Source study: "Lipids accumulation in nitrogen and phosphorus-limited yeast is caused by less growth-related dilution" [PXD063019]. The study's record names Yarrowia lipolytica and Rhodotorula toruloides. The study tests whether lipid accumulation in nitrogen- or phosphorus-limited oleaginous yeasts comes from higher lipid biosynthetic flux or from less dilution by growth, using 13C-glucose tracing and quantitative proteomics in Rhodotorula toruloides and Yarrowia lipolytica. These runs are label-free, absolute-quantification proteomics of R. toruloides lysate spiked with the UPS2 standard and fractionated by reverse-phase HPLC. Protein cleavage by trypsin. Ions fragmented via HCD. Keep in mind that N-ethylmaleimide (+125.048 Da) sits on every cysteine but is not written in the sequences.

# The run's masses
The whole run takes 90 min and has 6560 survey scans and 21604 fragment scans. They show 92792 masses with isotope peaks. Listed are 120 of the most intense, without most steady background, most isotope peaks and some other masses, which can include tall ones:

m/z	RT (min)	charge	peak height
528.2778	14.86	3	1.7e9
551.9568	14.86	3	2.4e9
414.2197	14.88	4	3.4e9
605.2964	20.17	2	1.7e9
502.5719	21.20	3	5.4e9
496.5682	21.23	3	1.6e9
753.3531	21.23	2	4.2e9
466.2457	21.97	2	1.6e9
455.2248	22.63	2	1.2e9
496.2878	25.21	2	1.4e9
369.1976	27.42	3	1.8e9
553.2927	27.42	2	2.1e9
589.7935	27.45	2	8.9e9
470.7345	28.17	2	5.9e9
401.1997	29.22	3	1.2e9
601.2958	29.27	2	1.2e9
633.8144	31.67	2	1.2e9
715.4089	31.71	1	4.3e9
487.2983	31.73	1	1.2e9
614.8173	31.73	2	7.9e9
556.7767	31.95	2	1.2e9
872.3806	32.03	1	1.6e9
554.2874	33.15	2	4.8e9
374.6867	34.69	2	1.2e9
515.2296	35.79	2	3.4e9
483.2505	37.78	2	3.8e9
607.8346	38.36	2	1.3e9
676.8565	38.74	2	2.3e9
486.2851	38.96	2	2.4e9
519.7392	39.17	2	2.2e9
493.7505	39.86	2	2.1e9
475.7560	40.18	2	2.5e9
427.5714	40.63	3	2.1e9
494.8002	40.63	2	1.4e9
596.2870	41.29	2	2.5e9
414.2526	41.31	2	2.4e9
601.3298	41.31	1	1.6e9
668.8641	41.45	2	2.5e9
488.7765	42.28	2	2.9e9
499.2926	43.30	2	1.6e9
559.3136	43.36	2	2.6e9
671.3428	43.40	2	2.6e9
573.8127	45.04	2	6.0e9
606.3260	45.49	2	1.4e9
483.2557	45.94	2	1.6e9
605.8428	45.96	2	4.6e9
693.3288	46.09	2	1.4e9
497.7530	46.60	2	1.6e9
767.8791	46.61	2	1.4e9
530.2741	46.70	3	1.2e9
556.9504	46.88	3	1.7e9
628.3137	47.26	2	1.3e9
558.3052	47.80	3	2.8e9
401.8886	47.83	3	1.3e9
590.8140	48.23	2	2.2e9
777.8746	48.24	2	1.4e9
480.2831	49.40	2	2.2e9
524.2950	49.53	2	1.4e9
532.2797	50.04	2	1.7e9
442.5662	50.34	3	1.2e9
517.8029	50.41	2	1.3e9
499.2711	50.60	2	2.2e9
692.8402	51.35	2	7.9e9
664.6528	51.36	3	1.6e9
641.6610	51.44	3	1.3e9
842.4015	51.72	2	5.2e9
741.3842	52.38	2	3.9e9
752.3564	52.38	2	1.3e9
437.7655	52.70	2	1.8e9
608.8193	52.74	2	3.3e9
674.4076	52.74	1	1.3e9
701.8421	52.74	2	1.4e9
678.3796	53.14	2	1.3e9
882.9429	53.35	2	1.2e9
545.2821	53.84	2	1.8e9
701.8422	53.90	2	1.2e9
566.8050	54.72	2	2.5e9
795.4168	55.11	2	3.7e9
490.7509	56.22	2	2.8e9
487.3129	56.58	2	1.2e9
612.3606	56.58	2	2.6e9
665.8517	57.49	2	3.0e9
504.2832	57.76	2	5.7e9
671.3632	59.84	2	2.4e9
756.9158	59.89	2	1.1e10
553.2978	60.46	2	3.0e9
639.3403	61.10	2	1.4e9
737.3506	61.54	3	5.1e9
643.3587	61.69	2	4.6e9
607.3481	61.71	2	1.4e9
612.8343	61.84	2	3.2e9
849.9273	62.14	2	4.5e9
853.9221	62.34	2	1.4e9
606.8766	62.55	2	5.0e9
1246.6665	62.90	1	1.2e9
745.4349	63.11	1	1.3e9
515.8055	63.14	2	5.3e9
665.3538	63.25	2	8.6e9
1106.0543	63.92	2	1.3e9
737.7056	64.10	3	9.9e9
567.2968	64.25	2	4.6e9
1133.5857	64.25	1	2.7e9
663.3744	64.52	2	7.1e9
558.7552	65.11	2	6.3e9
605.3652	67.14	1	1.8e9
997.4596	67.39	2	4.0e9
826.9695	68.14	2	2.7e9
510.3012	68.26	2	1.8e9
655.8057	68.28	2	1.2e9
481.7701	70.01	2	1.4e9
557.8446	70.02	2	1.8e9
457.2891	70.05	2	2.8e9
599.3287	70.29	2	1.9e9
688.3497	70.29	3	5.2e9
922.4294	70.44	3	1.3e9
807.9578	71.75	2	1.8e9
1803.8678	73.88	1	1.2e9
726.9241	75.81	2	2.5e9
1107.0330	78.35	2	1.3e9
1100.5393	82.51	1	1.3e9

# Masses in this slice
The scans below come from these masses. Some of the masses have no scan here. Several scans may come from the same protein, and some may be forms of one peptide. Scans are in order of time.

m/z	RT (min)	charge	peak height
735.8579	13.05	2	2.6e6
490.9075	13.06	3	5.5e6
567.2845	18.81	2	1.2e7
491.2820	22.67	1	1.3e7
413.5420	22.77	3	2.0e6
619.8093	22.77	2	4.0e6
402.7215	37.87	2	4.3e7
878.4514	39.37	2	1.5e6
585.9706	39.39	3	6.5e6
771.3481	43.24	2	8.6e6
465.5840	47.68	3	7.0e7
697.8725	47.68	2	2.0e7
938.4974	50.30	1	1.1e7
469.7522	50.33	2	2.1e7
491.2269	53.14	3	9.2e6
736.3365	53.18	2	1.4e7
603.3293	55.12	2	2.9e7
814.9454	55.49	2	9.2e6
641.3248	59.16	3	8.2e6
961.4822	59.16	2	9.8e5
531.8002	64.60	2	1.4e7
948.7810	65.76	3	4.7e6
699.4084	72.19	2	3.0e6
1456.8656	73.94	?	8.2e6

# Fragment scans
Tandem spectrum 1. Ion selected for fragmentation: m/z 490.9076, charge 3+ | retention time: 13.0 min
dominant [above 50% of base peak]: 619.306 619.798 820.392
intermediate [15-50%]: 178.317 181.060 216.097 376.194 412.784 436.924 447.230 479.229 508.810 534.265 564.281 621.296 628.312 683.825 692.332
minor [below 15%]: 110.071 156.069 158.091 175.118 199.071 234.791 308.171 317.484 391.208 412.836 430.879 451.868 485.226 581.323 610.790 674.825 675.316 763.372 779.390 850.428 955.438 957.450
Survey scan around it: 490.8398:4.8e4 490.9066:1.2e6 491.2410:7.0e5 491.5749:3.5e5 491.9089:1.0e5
Ions assigned:
- 175.118: y1
- 376.194: y4
- 447.230: y5
- 534.265: y6
- 621.296: y7
- 692.332: y8
- 763.372: y9
- 820.392: y10
- 957.450: y11
- 479.229: y11^2
- 564.281: y13^2
- 628.312: y14^2
- 216.097: b2
- 158.091: y1-NH3
- 619.306: y14-H2O^2
- 619.798: y14-NH3^2
- 683.825: y15-NH3^2
- 199.071: b2-NH3
- 485.226: prec-NH3^3
- 308.171: internal GLH
- 110.071: H immonium
Call: SQQGLHGAASSAGGSR [99%]
Protein: Phospholipid-transporting ATPase (AAT19DRAFT_10754, A0A2S9ZZP1)

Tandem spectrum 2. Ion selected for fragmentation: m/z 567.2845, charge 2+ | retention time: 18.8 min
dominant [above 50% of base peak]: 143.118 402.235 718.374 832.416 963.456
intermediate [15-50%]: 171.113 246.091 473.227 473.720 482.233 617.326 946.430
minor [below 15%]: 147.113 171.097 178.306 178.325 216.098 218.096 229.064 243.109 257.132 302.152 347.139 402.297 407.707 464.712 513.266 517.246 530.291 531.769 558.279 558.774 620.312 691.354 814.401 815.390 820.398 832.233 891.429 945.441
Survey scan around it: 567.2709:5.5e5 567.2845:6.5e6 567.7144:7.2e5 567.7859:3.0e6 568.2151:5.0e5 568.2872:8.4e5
Ions assigned:
- 147.113: y1
- 402.235: y4
- 530.291: y5
- 617.326: y6
- 718.374: y7
- 832.416: y8
- 963.456: y9
- 482.233: y9^2
- 531.769: y10^2
- 171.113: b2
- 302.152: b3
- 517.246: b5
- 513.266: y5-NH3
- 814.401: y8-H2O
- 815.390: y8-NH3
- 407.707: y8-H2O^2
- 945.441: y9-H2O
- 946.430: y9-NH3
- 473.227: y9-H2O^2
- 473.720: y9-NH3^2
- 143.118: a2
- 558.279: prec-H2O^2
- 558.774: prec-NH3^2
- 216.098: internal NT
- 218.096: internal MN-CO
- 246.091: internal MN
- 347.139: internal MNT
Call: AVMNTSQPGTK [99%]
Protein: Phospholipid-transporting ATPase (AAT19DRAFT_10754, A0A2S9ZZP1)

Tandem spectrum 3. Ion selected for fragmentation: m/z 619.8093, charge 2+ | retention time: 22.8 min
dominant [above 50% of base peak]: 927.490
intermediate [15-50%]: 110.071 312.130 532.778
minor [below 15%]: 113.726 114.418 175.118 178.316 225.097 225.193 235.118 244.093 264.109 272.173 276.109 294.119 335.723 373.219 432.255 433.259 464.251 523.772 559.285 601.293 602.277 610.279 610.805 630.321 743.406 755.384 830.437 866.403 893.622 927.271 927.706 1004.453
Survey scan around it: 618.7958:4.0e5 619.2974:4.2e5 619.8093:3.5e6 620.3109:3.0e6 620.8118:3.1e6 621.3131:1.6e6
Ions assigned:
- 175.118: y1
- 272.173: y2
- 373.219: y3
- 559.285: y5
- 630.321: y6
- 743.406: y7
- 830.437: y8
- 927.490: y9
- 464.251: y9^2
- 532.778: y10^2
- 312.130: b3
- 866.403: b9
- 523.772: y10-H2O^2
- 294.119: b3-H2O
- 610.805: prec-H2O^2
- 225.097: internal SH
- 235.118: internal HP
- 110.071: H immonium
Call: SSHPSLAADTPR [99%]
Protein: DASH complex subunit ASK1 (FGENESH: predicted gene_1.450, A0A0K3C4M6)

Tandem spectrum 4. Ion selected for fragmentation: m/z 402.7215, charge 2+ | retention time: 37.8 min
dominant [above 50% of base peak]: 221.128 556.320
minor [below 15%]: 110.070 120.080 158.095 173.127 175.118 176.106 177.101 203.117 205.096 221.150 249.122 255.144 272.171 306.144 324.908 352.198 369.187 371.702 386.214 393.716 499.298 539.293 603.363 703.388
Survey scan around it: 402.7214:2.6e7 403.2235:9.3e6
Ions assigned:
- 175.118: y1
- 272.171: y2
- 386.214: y3
- 499.298: y4
- 556.320: y5
- 703.388: y6
- 352.198: y6^2
- 249.122: b2
- 306.144: b3
- 158.095: y1-NH3
- 255.144: y2-NH3
- 369.187: y3-NH3
- 539.293: y5-NH3
- 221.128: a2
- 393.716: prec-H2O^2
- 177.101: internal FG-CO
- 205.096: internal FG
- 120.080: F immonium
Call: TFGLNPR [99%]
Protein: BY PROTMAP: gi|472586939|gb|EMS24438.1| acetylserotonin o-methyltransferase-like protein [Rhodosporidium toruloides NP11] gi|647394881|emb|CDR36115.1| RHTO0S01e14532g1_1 [Rhodosporidium toruloides] (FGENESH: predicted gene_1.207, A0A0K3CB33)

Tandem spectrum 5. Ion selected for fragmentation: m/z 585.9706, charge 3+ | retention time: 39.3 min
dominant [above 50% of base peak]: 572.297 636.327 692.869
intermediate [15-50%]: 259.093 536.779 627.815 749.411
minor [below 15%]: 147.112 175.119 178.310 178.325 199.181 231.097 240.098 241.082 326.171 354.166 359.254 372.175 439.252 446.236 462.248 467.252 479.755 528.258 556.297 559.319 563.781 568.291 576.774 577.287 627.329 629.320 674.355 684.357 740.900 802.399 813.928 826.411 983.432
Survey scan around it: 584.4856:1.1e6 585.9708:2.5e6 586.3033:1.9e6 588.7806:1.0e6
Ions assigned:
- 175.119: y1
- 446.236: y4
- 559.319: y5
- 802.399: y7
- 479.755: y8^2
- 536.779: y9^2
- 572.297: y10^2
- 636.327: y11^2
- 692.869: y12^2
- 462.248: y12^3
- 749.411: y13^2
- 813.928: y14^2
- 259.093: b2
- 372.175: b3
- 684.357: b6
- 563.781: y10-NH3^2
- 627.815: y11-NH3^2
- 740.900: y13-NH3^2
- 241.082: b2-H2O
- 354.166: b3-H2O
- 467.252: b4-H2O
- 231.097: a2
Call: EEILQANRQDIEAAR [99%]
Protein: glutamate-5-semialdehyde dehydrogenase (FGENESH: predicted gene_8.504, A0A0K3CIN0)

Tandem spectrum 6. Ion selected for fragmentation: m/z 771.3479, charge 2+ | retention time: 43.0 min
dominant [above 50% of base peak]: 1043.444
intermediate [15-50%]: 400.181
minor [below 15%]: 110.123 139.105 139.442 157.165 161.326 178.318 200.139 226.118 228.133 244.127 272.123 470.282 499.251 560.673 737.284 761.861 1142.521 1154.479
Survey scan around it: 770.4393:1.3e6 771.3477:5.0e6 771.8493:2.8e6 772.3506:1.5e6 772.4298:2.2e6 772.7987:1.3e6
Ions assigned:
- 1043.444: y9
- 1142.521: y10
- 272.123: b3
- 400.181: b4
- 499.251: b5
- 244.127: a3
- 200.139: internal VQ-CO
- 228.133: internal VQ
Call: N(+0.98)GVQVPGQEGEACK [55%]
Protein: BY PROTMAP: gi|472583331|gb|EMS20974.1| cytochrome c oxidase, subunit VIb [Rhodosporidium toruloides NP11] gi|647401755|emb|CDR48110.1| RHTO0S16e01464g1_1 [Rhodosporidium toruloides] (FGENESH: predicted gene_2.267, A0A0K3C9B5), if the peptide is right

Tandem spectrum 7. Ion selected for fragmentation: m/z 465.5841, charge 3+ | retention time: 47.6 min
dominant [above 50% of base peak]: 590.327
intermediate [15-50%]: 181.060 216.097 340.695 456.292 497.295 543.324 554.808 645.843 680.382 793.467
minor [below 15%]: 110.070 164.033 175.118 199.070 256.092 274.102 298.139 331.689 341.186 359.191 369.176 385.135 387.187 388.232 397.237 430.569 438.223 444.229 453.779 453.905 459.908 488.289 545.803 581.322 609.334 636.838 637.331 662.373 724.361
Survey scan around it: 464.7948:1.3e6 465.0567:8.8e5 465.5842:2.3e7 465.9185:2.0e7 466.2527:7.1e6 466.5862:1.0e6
Ions assigned:
- 175.118: y1
- 456.292: y4
- 543.324: y5
- 680.382: y6
- 340.695: y6^2
- 793.467: y7
- 397.237: y7^2
- 453.779: y8^2
- 497.295: y9^2
- 554.808: y10^2
- 590.327: y11^2
- 216.097: b2
- 662.373: y6-H2O
- 331.689: y6-H2O^2
- 388.232: y7-H2O^2
- 488.289: y9-H2O^2
- 545.803: y10-H2O^2
- 581.322: y11-H2O^2
- 645.843: y12-NH3^2
- 199.070: b2-NH3
- 385.135: b4-NH3
- 459.908: prec-NH3^3
- 256.092: internal ADS-H2O
- 274.102: internal ADS
- 387.187: internal ADSL
- 110.070: H immonium
Call: SQADSLLHSPALR [99%]
Protein: BY PROTMAP: gi|342319741|gb|EGU11688.1| Proteophosphoglycan ppg4 [Rhodotorula glutinis ATCC 204091] (FGENESH: predicted gene_6.438, A0A0K3CGH8)

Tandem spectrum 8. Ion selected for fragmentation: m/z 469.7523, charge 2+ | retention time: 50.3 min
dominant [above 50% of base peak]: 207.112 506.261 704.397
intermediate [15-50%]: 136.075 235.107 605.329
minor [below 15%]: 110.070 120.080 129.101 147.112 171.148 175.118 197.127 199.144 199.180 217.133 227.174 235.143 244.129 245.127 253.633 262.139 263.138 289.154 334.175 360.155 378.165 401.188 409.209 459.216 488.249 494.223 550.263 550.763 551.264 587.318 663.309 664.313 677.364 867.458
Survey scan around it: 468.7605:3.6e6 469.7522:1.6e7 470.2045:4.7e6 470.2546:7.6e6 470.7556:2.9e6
Ions assigned:
- 147.112: y1
- 262.139: y2
- 409.209: y3
- 506.261: y4
- 253.633: y4^2
- 605.329: y5
- 704.397: y6
- 867.458: y7
- 235.107: b2
- 334.175: b3
- 677.364: b6
- 129.101: y1-H2O
- 244.129: y2-H2O
- 488.249: y4-H2O
- 587.318: y5-H2O
- 207.112: a2
- 171.148: internal VV-CO
- 197.127: internal VP
- 199.144: internal VV
- 217.133: internal PF-CO
- 235.143: internal YV-CO
- 245.127: internal PF
- 263.138: internal YV
- 360.155: internal PFD
- 120.080: F immonium
- 136.075: Y immonium
Call: AYVVPFDK [99%]
Protein: RHTO0S04e00848g1_1 (RHTO0S_04e00848g, A0A061ANA7)

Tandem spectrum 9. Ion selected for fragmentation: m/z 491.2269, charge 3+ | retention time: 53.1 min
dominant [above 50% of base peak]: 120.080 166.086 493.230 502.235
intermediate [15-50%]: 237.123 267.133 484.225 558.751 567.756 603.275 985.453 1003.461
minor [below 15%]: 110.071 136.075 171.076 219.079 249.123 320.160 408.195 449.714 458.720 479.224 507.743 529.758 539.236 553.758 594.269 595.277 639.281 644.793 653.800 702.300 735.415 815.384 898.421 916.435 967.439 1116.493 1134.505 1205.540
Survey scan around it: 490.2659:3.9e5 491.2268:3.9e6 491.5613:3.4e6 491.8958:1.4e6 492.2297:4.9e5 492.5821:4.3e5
Ions assigned:
- 166.086: y1
- 267.133: y2
- 539.236: b4
- 702.300: b5
- 815.384: b6
- 408.195: b6^2
- 916.435: b7
- 458.720: b7^2
- 1003.461: b8
- 502.235: b8^2
- 1134.505: b9
- 567.756: b9^2
- 1205.540: b10
- 603.275: b10^2
- 653.800: b11^2
- 249.123: y2-H2O
- 320.160: y3-H2O
- 639.281: y6-H2O
- 595.277: y10-H2O^2
- 898.421: b7-H2O
- 449.714: b7-H2O^2
- 985.453: b8-H2O
- 493.230: b8-H2O^2
- 1116.493: b9-H2O
- 558.751: b9-H2O^2
- 594.269: b10-H2O^2
- 644.793: b11-H2O^2
- 237.123: a2
- 219.079: internal SM
- 110.071: H immonium
- 120.080: F immonium
- 136.075: Y immonium
Call: TYHHYLTSMATF [99%]
Protein: RNA recognition motif-type RNA-binding protein (AAT19DRAFT_14009, A0A2T0AAF8)

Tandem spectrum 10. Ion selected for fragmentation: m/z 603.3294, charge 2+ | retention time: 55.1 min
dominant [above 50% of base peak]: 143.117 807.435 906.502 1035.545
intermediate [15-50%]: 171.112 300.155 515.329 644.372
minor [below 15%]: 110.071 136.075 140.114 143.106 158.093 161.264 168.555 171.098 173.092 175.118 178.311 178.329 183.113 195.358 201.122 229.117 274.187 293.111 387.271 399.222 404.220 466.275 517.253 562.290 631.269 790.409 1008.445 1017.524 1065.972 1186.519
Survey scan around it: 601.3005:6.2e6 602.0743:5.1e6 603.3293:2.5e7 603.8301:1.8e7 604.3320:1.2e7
Ions assigned:
- 175.118: y1
- 274.187: y2
- 387.271: y3
- 515.329: y4
- 644.372: y5
- 807.435: y6
- 404.220: y6^2
- 906.502: y7
- 1035.545: y8
- 171.112: b2
- 300.155: b3
- 399.222: b4
- 562.290: b5
- 158.093: y1-NH3
- 790.409: y6-NH3
- 143.117: a2
- 201.122: internal VE-CO
- 229.117: internal VE
- 293.111: internal YE
- 136.075: Y immonium
Call: AVEVYEQLVR [99%]
Protein: BY PROTMAP: gi|472586939|gb|EMS24438.1| acetylserotonin o-methyltransferase-like protein [Rhodosporidium toruloides NP11] gi|647394881|emb|CDR36115.1| RHTO0S01e14532g1_1 [Rhodosporidium toruloides] (FGENESH: predicted gene_1.207, A0A0K3CB33)

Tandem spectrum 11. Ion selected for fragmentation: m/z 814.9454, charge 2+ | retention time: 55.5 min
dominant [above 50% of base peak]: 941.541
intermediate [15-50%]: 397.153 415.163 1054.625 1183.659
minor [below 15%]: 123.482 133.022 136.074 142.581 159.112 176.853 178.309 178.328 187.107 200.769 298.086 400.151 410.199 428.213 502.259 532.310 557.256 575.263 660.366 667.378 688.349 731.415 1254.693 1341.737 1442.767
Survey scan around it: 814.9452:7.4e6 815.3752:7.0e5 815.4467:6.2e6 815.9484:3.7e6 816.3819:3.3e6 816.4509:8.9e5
Ions assigned:
- 532.310: y5
- 660.366: y6
- 731.415: y7
- 941.541: y9
- 1054.625: y10
- 1183.659: y11
- 1254.693: y12
- 1341.737: y13
- 1442.767: y14
- 187.107: b2
- 575.263: b6
- 688.349: b7
- 428.213: b5-H2O
- 557.256: b6-H2O
- 159.112: a2
Call: SVTSAELPLAQSAVQK [99%]
Protein: FGENESH: predicted gene_8.28 protein (FGENESH: predicted gene_8.28, A0A0K3CI63)

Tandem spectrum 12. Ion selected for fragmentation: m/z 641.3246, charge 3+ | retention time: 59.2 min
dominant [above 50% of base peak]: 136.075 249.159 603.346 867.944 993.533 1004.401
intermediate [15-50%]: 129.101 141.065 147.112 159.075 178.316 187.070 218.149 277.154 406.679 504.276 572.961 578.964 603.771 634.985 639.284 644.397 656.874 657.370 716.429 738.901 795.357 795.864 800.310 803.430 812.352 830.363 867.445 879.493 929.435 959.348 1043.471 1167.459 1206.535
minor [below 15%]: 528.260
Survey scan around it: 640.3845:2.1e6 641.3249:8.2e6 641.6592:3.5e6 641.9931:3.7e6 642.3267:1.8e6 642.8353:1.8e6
Ions assigned:
- 504.276: y4
- 603.346: y5
- 716.429: y6
- 879.493: y7
- 993.533: y8
- 830.363: b9
- 929.435: b10
- 1043.471: b11
- 1206.535: b12
- 603.771: b12^2
- 812.352: b9-H2O
- 406.679: b9-H2O^2
- 159.075: internal AD-CO
- 187.070: internal AD
- 249.159: internal YL-CO
- 277.154: internal YL
- 136.075: Y immonium
Call: KADGADGNTVNYLVTLDR [90%]
Protein: SPOR domain-containing protein (FGENESH: predicted gene_5.1, A0A0K3CDH0)

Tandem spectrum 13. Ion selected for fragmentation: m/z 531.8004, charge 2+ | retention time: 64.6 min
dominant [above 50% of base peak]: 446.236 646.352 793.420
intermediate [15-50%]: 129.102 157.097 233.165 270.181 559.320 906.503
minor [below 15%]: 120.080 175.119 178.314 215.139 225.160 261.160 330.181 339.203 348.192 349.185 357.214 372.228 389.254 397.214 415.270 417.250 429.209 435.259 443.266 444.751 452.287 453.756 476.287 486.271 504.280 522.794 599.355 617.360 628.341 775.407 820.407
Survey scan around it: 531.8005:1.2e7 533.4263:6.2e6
Ions assigned:
- 175.119: y1
- 349.185: y3
- 446.236: y4
- 559.320: y5
- 646.352: y6
- 793.420: y7
- 397.214: y7^2
- 906.503: y8
- 453.756: y8^2
- 157.097: b2
- 270.181: b3
- 417.250: b4
- 504.280: b5
- 617.360: b6
- 429.209: y4-NH3
- 628.341: y6-H2O
- 775.407: y7-H2O
- 444.751: y8-H2O^2
- 486.271: b5-H2O
- 599.355: b6-H2O
- 129.102: a2
- 389.254: a4
- 476.287: a5
- 522.794: prec-H2O^2
- 233.165: internal LF-CO
- 261.160: internal LF
- 330.181: internal LFS-H2O
- 348.192: internal LFS
- 120.080: F immonium
Call: GVLFSIPSSR [99%]
Protein: SPOR domain-containing protein (FGENESH: predicted gene_5.1, A0A0K3CDH0)

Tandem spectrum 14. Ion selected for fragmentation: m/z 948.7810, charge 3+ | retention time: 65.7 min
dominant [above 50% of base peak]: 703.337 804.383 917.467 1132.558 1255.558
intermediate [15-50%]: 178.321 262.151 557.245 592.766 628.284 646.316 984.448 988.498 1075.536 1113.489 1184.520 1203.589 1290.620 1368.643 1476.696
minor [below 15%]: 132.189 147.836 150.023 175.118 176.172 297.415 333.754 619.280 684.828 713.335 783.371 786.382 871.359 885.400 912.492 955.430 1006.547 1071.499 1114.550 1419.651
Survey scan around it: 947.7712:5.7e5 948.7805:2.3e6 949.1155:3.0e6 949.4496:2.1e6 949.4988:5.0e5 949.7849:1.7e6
Ions assigned:
- 175.118: y1
- 262.151: y2
- 646.316: y6
- 703.337: y7
- 804.383: y8
- 917.467: y9
- 988.498: y10
- 1075.536: y11
- 1132.558: y12
- 1203.589: y13
- 1290.620: y14
- 1419.651: y15
- 1476.696: y16
- 871.359: b8
- 984.448: b9
- 1113.489: b10
- 557.245: b10^2
- 1184.520: b11
- 592.766: b11^2
- 1255.558: b12
- 628.284: b12^2
- 1368.643: b13
- 684.828: b13^2
- 713.335: b14^2
- 885.400: b18^2
- 1071.499: b22^2
- 786.382: y8-H2O
- 1114.550: y12-H2O
- 619.280: b12-H2O^2
- 955.430: b20-H2O^2
Call: AMAEHTTELEAAIGESAGSALTGPTGESR [99%]
Protein: FGENESH: predicted gene_8.28 protein (FGENESH: predicted gene_8.28, A0A0K3CI63)

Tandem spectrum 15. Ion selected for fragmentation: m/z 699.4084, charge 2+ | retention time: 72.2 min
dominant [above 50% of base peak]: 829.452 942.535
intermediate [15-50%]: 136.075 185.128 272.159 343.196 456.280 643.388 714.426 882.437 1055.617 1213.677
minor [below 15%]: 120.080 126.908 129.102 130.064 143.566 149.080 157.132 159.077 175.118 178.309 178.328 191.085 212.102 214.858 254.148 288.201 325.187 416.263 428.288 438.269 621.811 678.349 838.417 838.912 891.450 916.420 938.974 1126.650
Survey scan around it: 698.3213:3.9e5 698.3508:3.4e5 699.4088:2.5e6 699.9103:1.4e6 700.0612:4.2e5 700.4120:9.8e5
Ions assigned:
- 175.118: y1
- 288.201: y2
- 416.263: y3
- 643.388: y5
- 714.426: y6
- 829.452: y7
- 942.535: y8
- 1055.617: y9
- 1126.650: y10
- 1213.677: y11
- 185.128: b2
- 272.159: b3
- 343.196: b4
- 456.280: b5
- 254.148: b3-H2O
- 325.187: b4-H2O
- 438.269: b5-H2O
- 157.132: a2
- 428.288: a5
- 159.077: internal AS
Call: LASALLDANIQLR [99%]
Protein: glutamate-5-semialdehyde dehydrogenase (FGENESH: predicted gene_8.504, A0A0K3CIN0)

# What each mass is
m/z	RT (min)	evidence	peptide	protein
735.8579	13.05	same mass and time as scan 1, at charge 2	SQQGLHGAASSAGGSR	Phospholipid-transporting ATPase (A0A2S9ZZP1)
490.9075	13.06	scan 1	SQQGLHGAASSAGGSR	Phospholipid-transporting ATPase (A0A2S9ZZP1)
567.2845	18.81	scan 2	AVMNTSQPGTK	Phospholipid-transporting ATPase (A0A2S9ZZP1)
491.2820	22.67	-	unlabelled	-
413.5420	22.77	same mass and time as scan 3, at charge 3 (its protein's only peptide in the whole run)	SSHPSLAADTPR	DASH complex subunit ASK1 (A0A0K3C4M6) (rests on one peptide)
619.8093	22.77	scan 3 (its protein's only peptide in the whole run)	SSHPSLAADTPR	DASH complex subunit ASK1 (A0A0K3C4M6) (rests on one peptide)
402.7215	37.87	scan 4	TFGLNPR	BY PROTMAP: gi|472586939|gb|EMS24438.1| acetylserotonin o-methyltransferase-like protein [Rhodosporidium toruloides NP11] gi|647394881|emb|CDR36115.1| RHTO0S01e14532g1_1 [Rhodosporidium toruloides] (A0A0K3CB33)
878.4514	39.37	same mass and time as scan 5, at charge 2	EEILQANRQDIEAAR	glutamate-5-semialdehyde dehydrogenase (A0A0K3CIN0)
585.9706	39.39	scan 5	EEILQANRQDIEAAR	glutamate-5-semialdehyde dehydrogenase (A0A0K3CIN0)
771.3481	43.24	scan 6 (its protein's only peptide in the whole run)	N(+0.98)GVQVPGQEGEACK (uncertain)	BY PROTMAP: gi|472583331|gb|EMS20974.1| cytochrome c oxidase, subunit VIb [Rhodosporidium toruloides NP11] gi|647401755|emb|CDR48110.1| RHTO0S16e01464g1_1 [Rhodosporidium toruloides] (A0A0K3C9B5), if the peptide is right (rests on one peptide)
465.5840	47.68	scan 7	SQADSLLHSPALR	BY PROTMAP: gi|342319741|gb|EGU11688.1| Proteophosphoglycan ppg4 [Rhodotorula glutinis ATCC 204091] (A0A0K3CGH8)
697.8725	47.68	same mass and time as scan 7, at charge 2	SQADSLLHSPALR	BY PROTMAP: gi|342319741|gb|EGU11688.1| Proteophosphoglycan ppg4 [Rhodotorula glutinis ATCC 204091] (A0A0K3CGH8)
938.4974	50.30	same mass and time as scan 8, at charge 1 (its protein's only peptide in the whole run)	AYVVPFDK	RHTO0S04e00848g1_1 (A0A061ANA7) (rests on one peptide)
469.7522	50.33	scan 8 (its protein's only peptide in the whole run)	AYVVPFDK	RHTO0S04e00848g1_1 (A0A061ANA7) (rests on one peptide)
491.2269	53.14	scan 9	TYHHYLTSMATF	RNA recognition motif-type RNA-binding protein (A0A2T0AAF8)
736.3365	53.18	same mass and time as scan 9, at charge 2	TYHHYLTSMATF	RNA recognition motif-type RNA-binding protein (A0A2T0AAF8)
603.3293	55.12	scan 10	AVEVYEQLVR	BY PROTMAP: gi|472586939|gb|EMS24438.1| acetylserotonin o-methyltransferase-like protein [Rhodosporidium toruloides NP11] gi|647394881|emb|CDR36115.1| RHTO0S01e14532g1_1 [Rhodosporidium toruloides] (A0A0K3CB33)
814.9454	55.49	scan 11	SVTSAELPLAQSAVQK	FGENESH: predicted gene_8.28 protein (A0A0K3CI63)
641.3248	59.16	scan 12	KADGADGNTVNYLVTLDR	SPOR domain-containing protein (A0A0K3CDH0)
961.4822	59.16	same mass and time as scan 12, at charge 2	KADGADGNTVNYLVTLDR	SPOR domain-containing protein (A0A0K3CDH0)
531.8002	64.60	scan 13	GVLFSIPSSR	SPOR domain-containing protein (A0A0K3CDH0)
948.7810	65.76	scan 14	AMAEHTTELEAAIGESAGSALTGPTGESR	FGENESH: predicted gene_8.28 protein (A0A0K3CI63)
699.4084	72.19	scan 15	LASALLDANIQLR	glutamate-5-semialdehyde dehydrogenase (A0A0K3CIN0)
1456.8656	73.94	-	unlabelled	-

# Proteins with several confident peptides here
- Scans 1 and 2: 2 peptides of Phospholipid-transporting ATPase (AAT19DRAFT_10754, A0A2S9ZZP1). These scans cover residues 24-39 and 459-469 of its 1237 residues.
- Scans 4 and 10: 2 peptides of BY PROTMAP: gi|472586939|gb|EMS24438.1| acetylserotonin o-methyltransferase-like protein [Rhodosporidium toruloides NP11] gi|647394881|emb|CDR36115.1| RHTO0S01e14532g1_1 [Rhodosporidium toruloides] (FGENESH: predicted gene_1.207, A0A0K3CB33). These scans cover residues 51-57 and 87-96 of its 244 residues.
- Scans 5 and 15: 2 peptides of glutamate-5-semialdehyde dehydrogenase (FGENESH: predicted gene_8.504, A0A0K3CIN0). These scans cover residues 48-62 and 285-297 of its 462 residues.
- Scans 11 and 14: 2 peptides of FGENESH: predicted gene_8.28 protein (FGENESH: predicted gene_8.28, A0A0K3CI63). These scans cover residues 150-165 and 684-712 of its 2122 residues.
- Scans 12 and 13: 2 peptides of SPOR domain-containing protein (FGENESH: predicted gene_5.1, A0A0K3CDH0). These scans cover residues 57-74 and 106-115 of its 146 residues.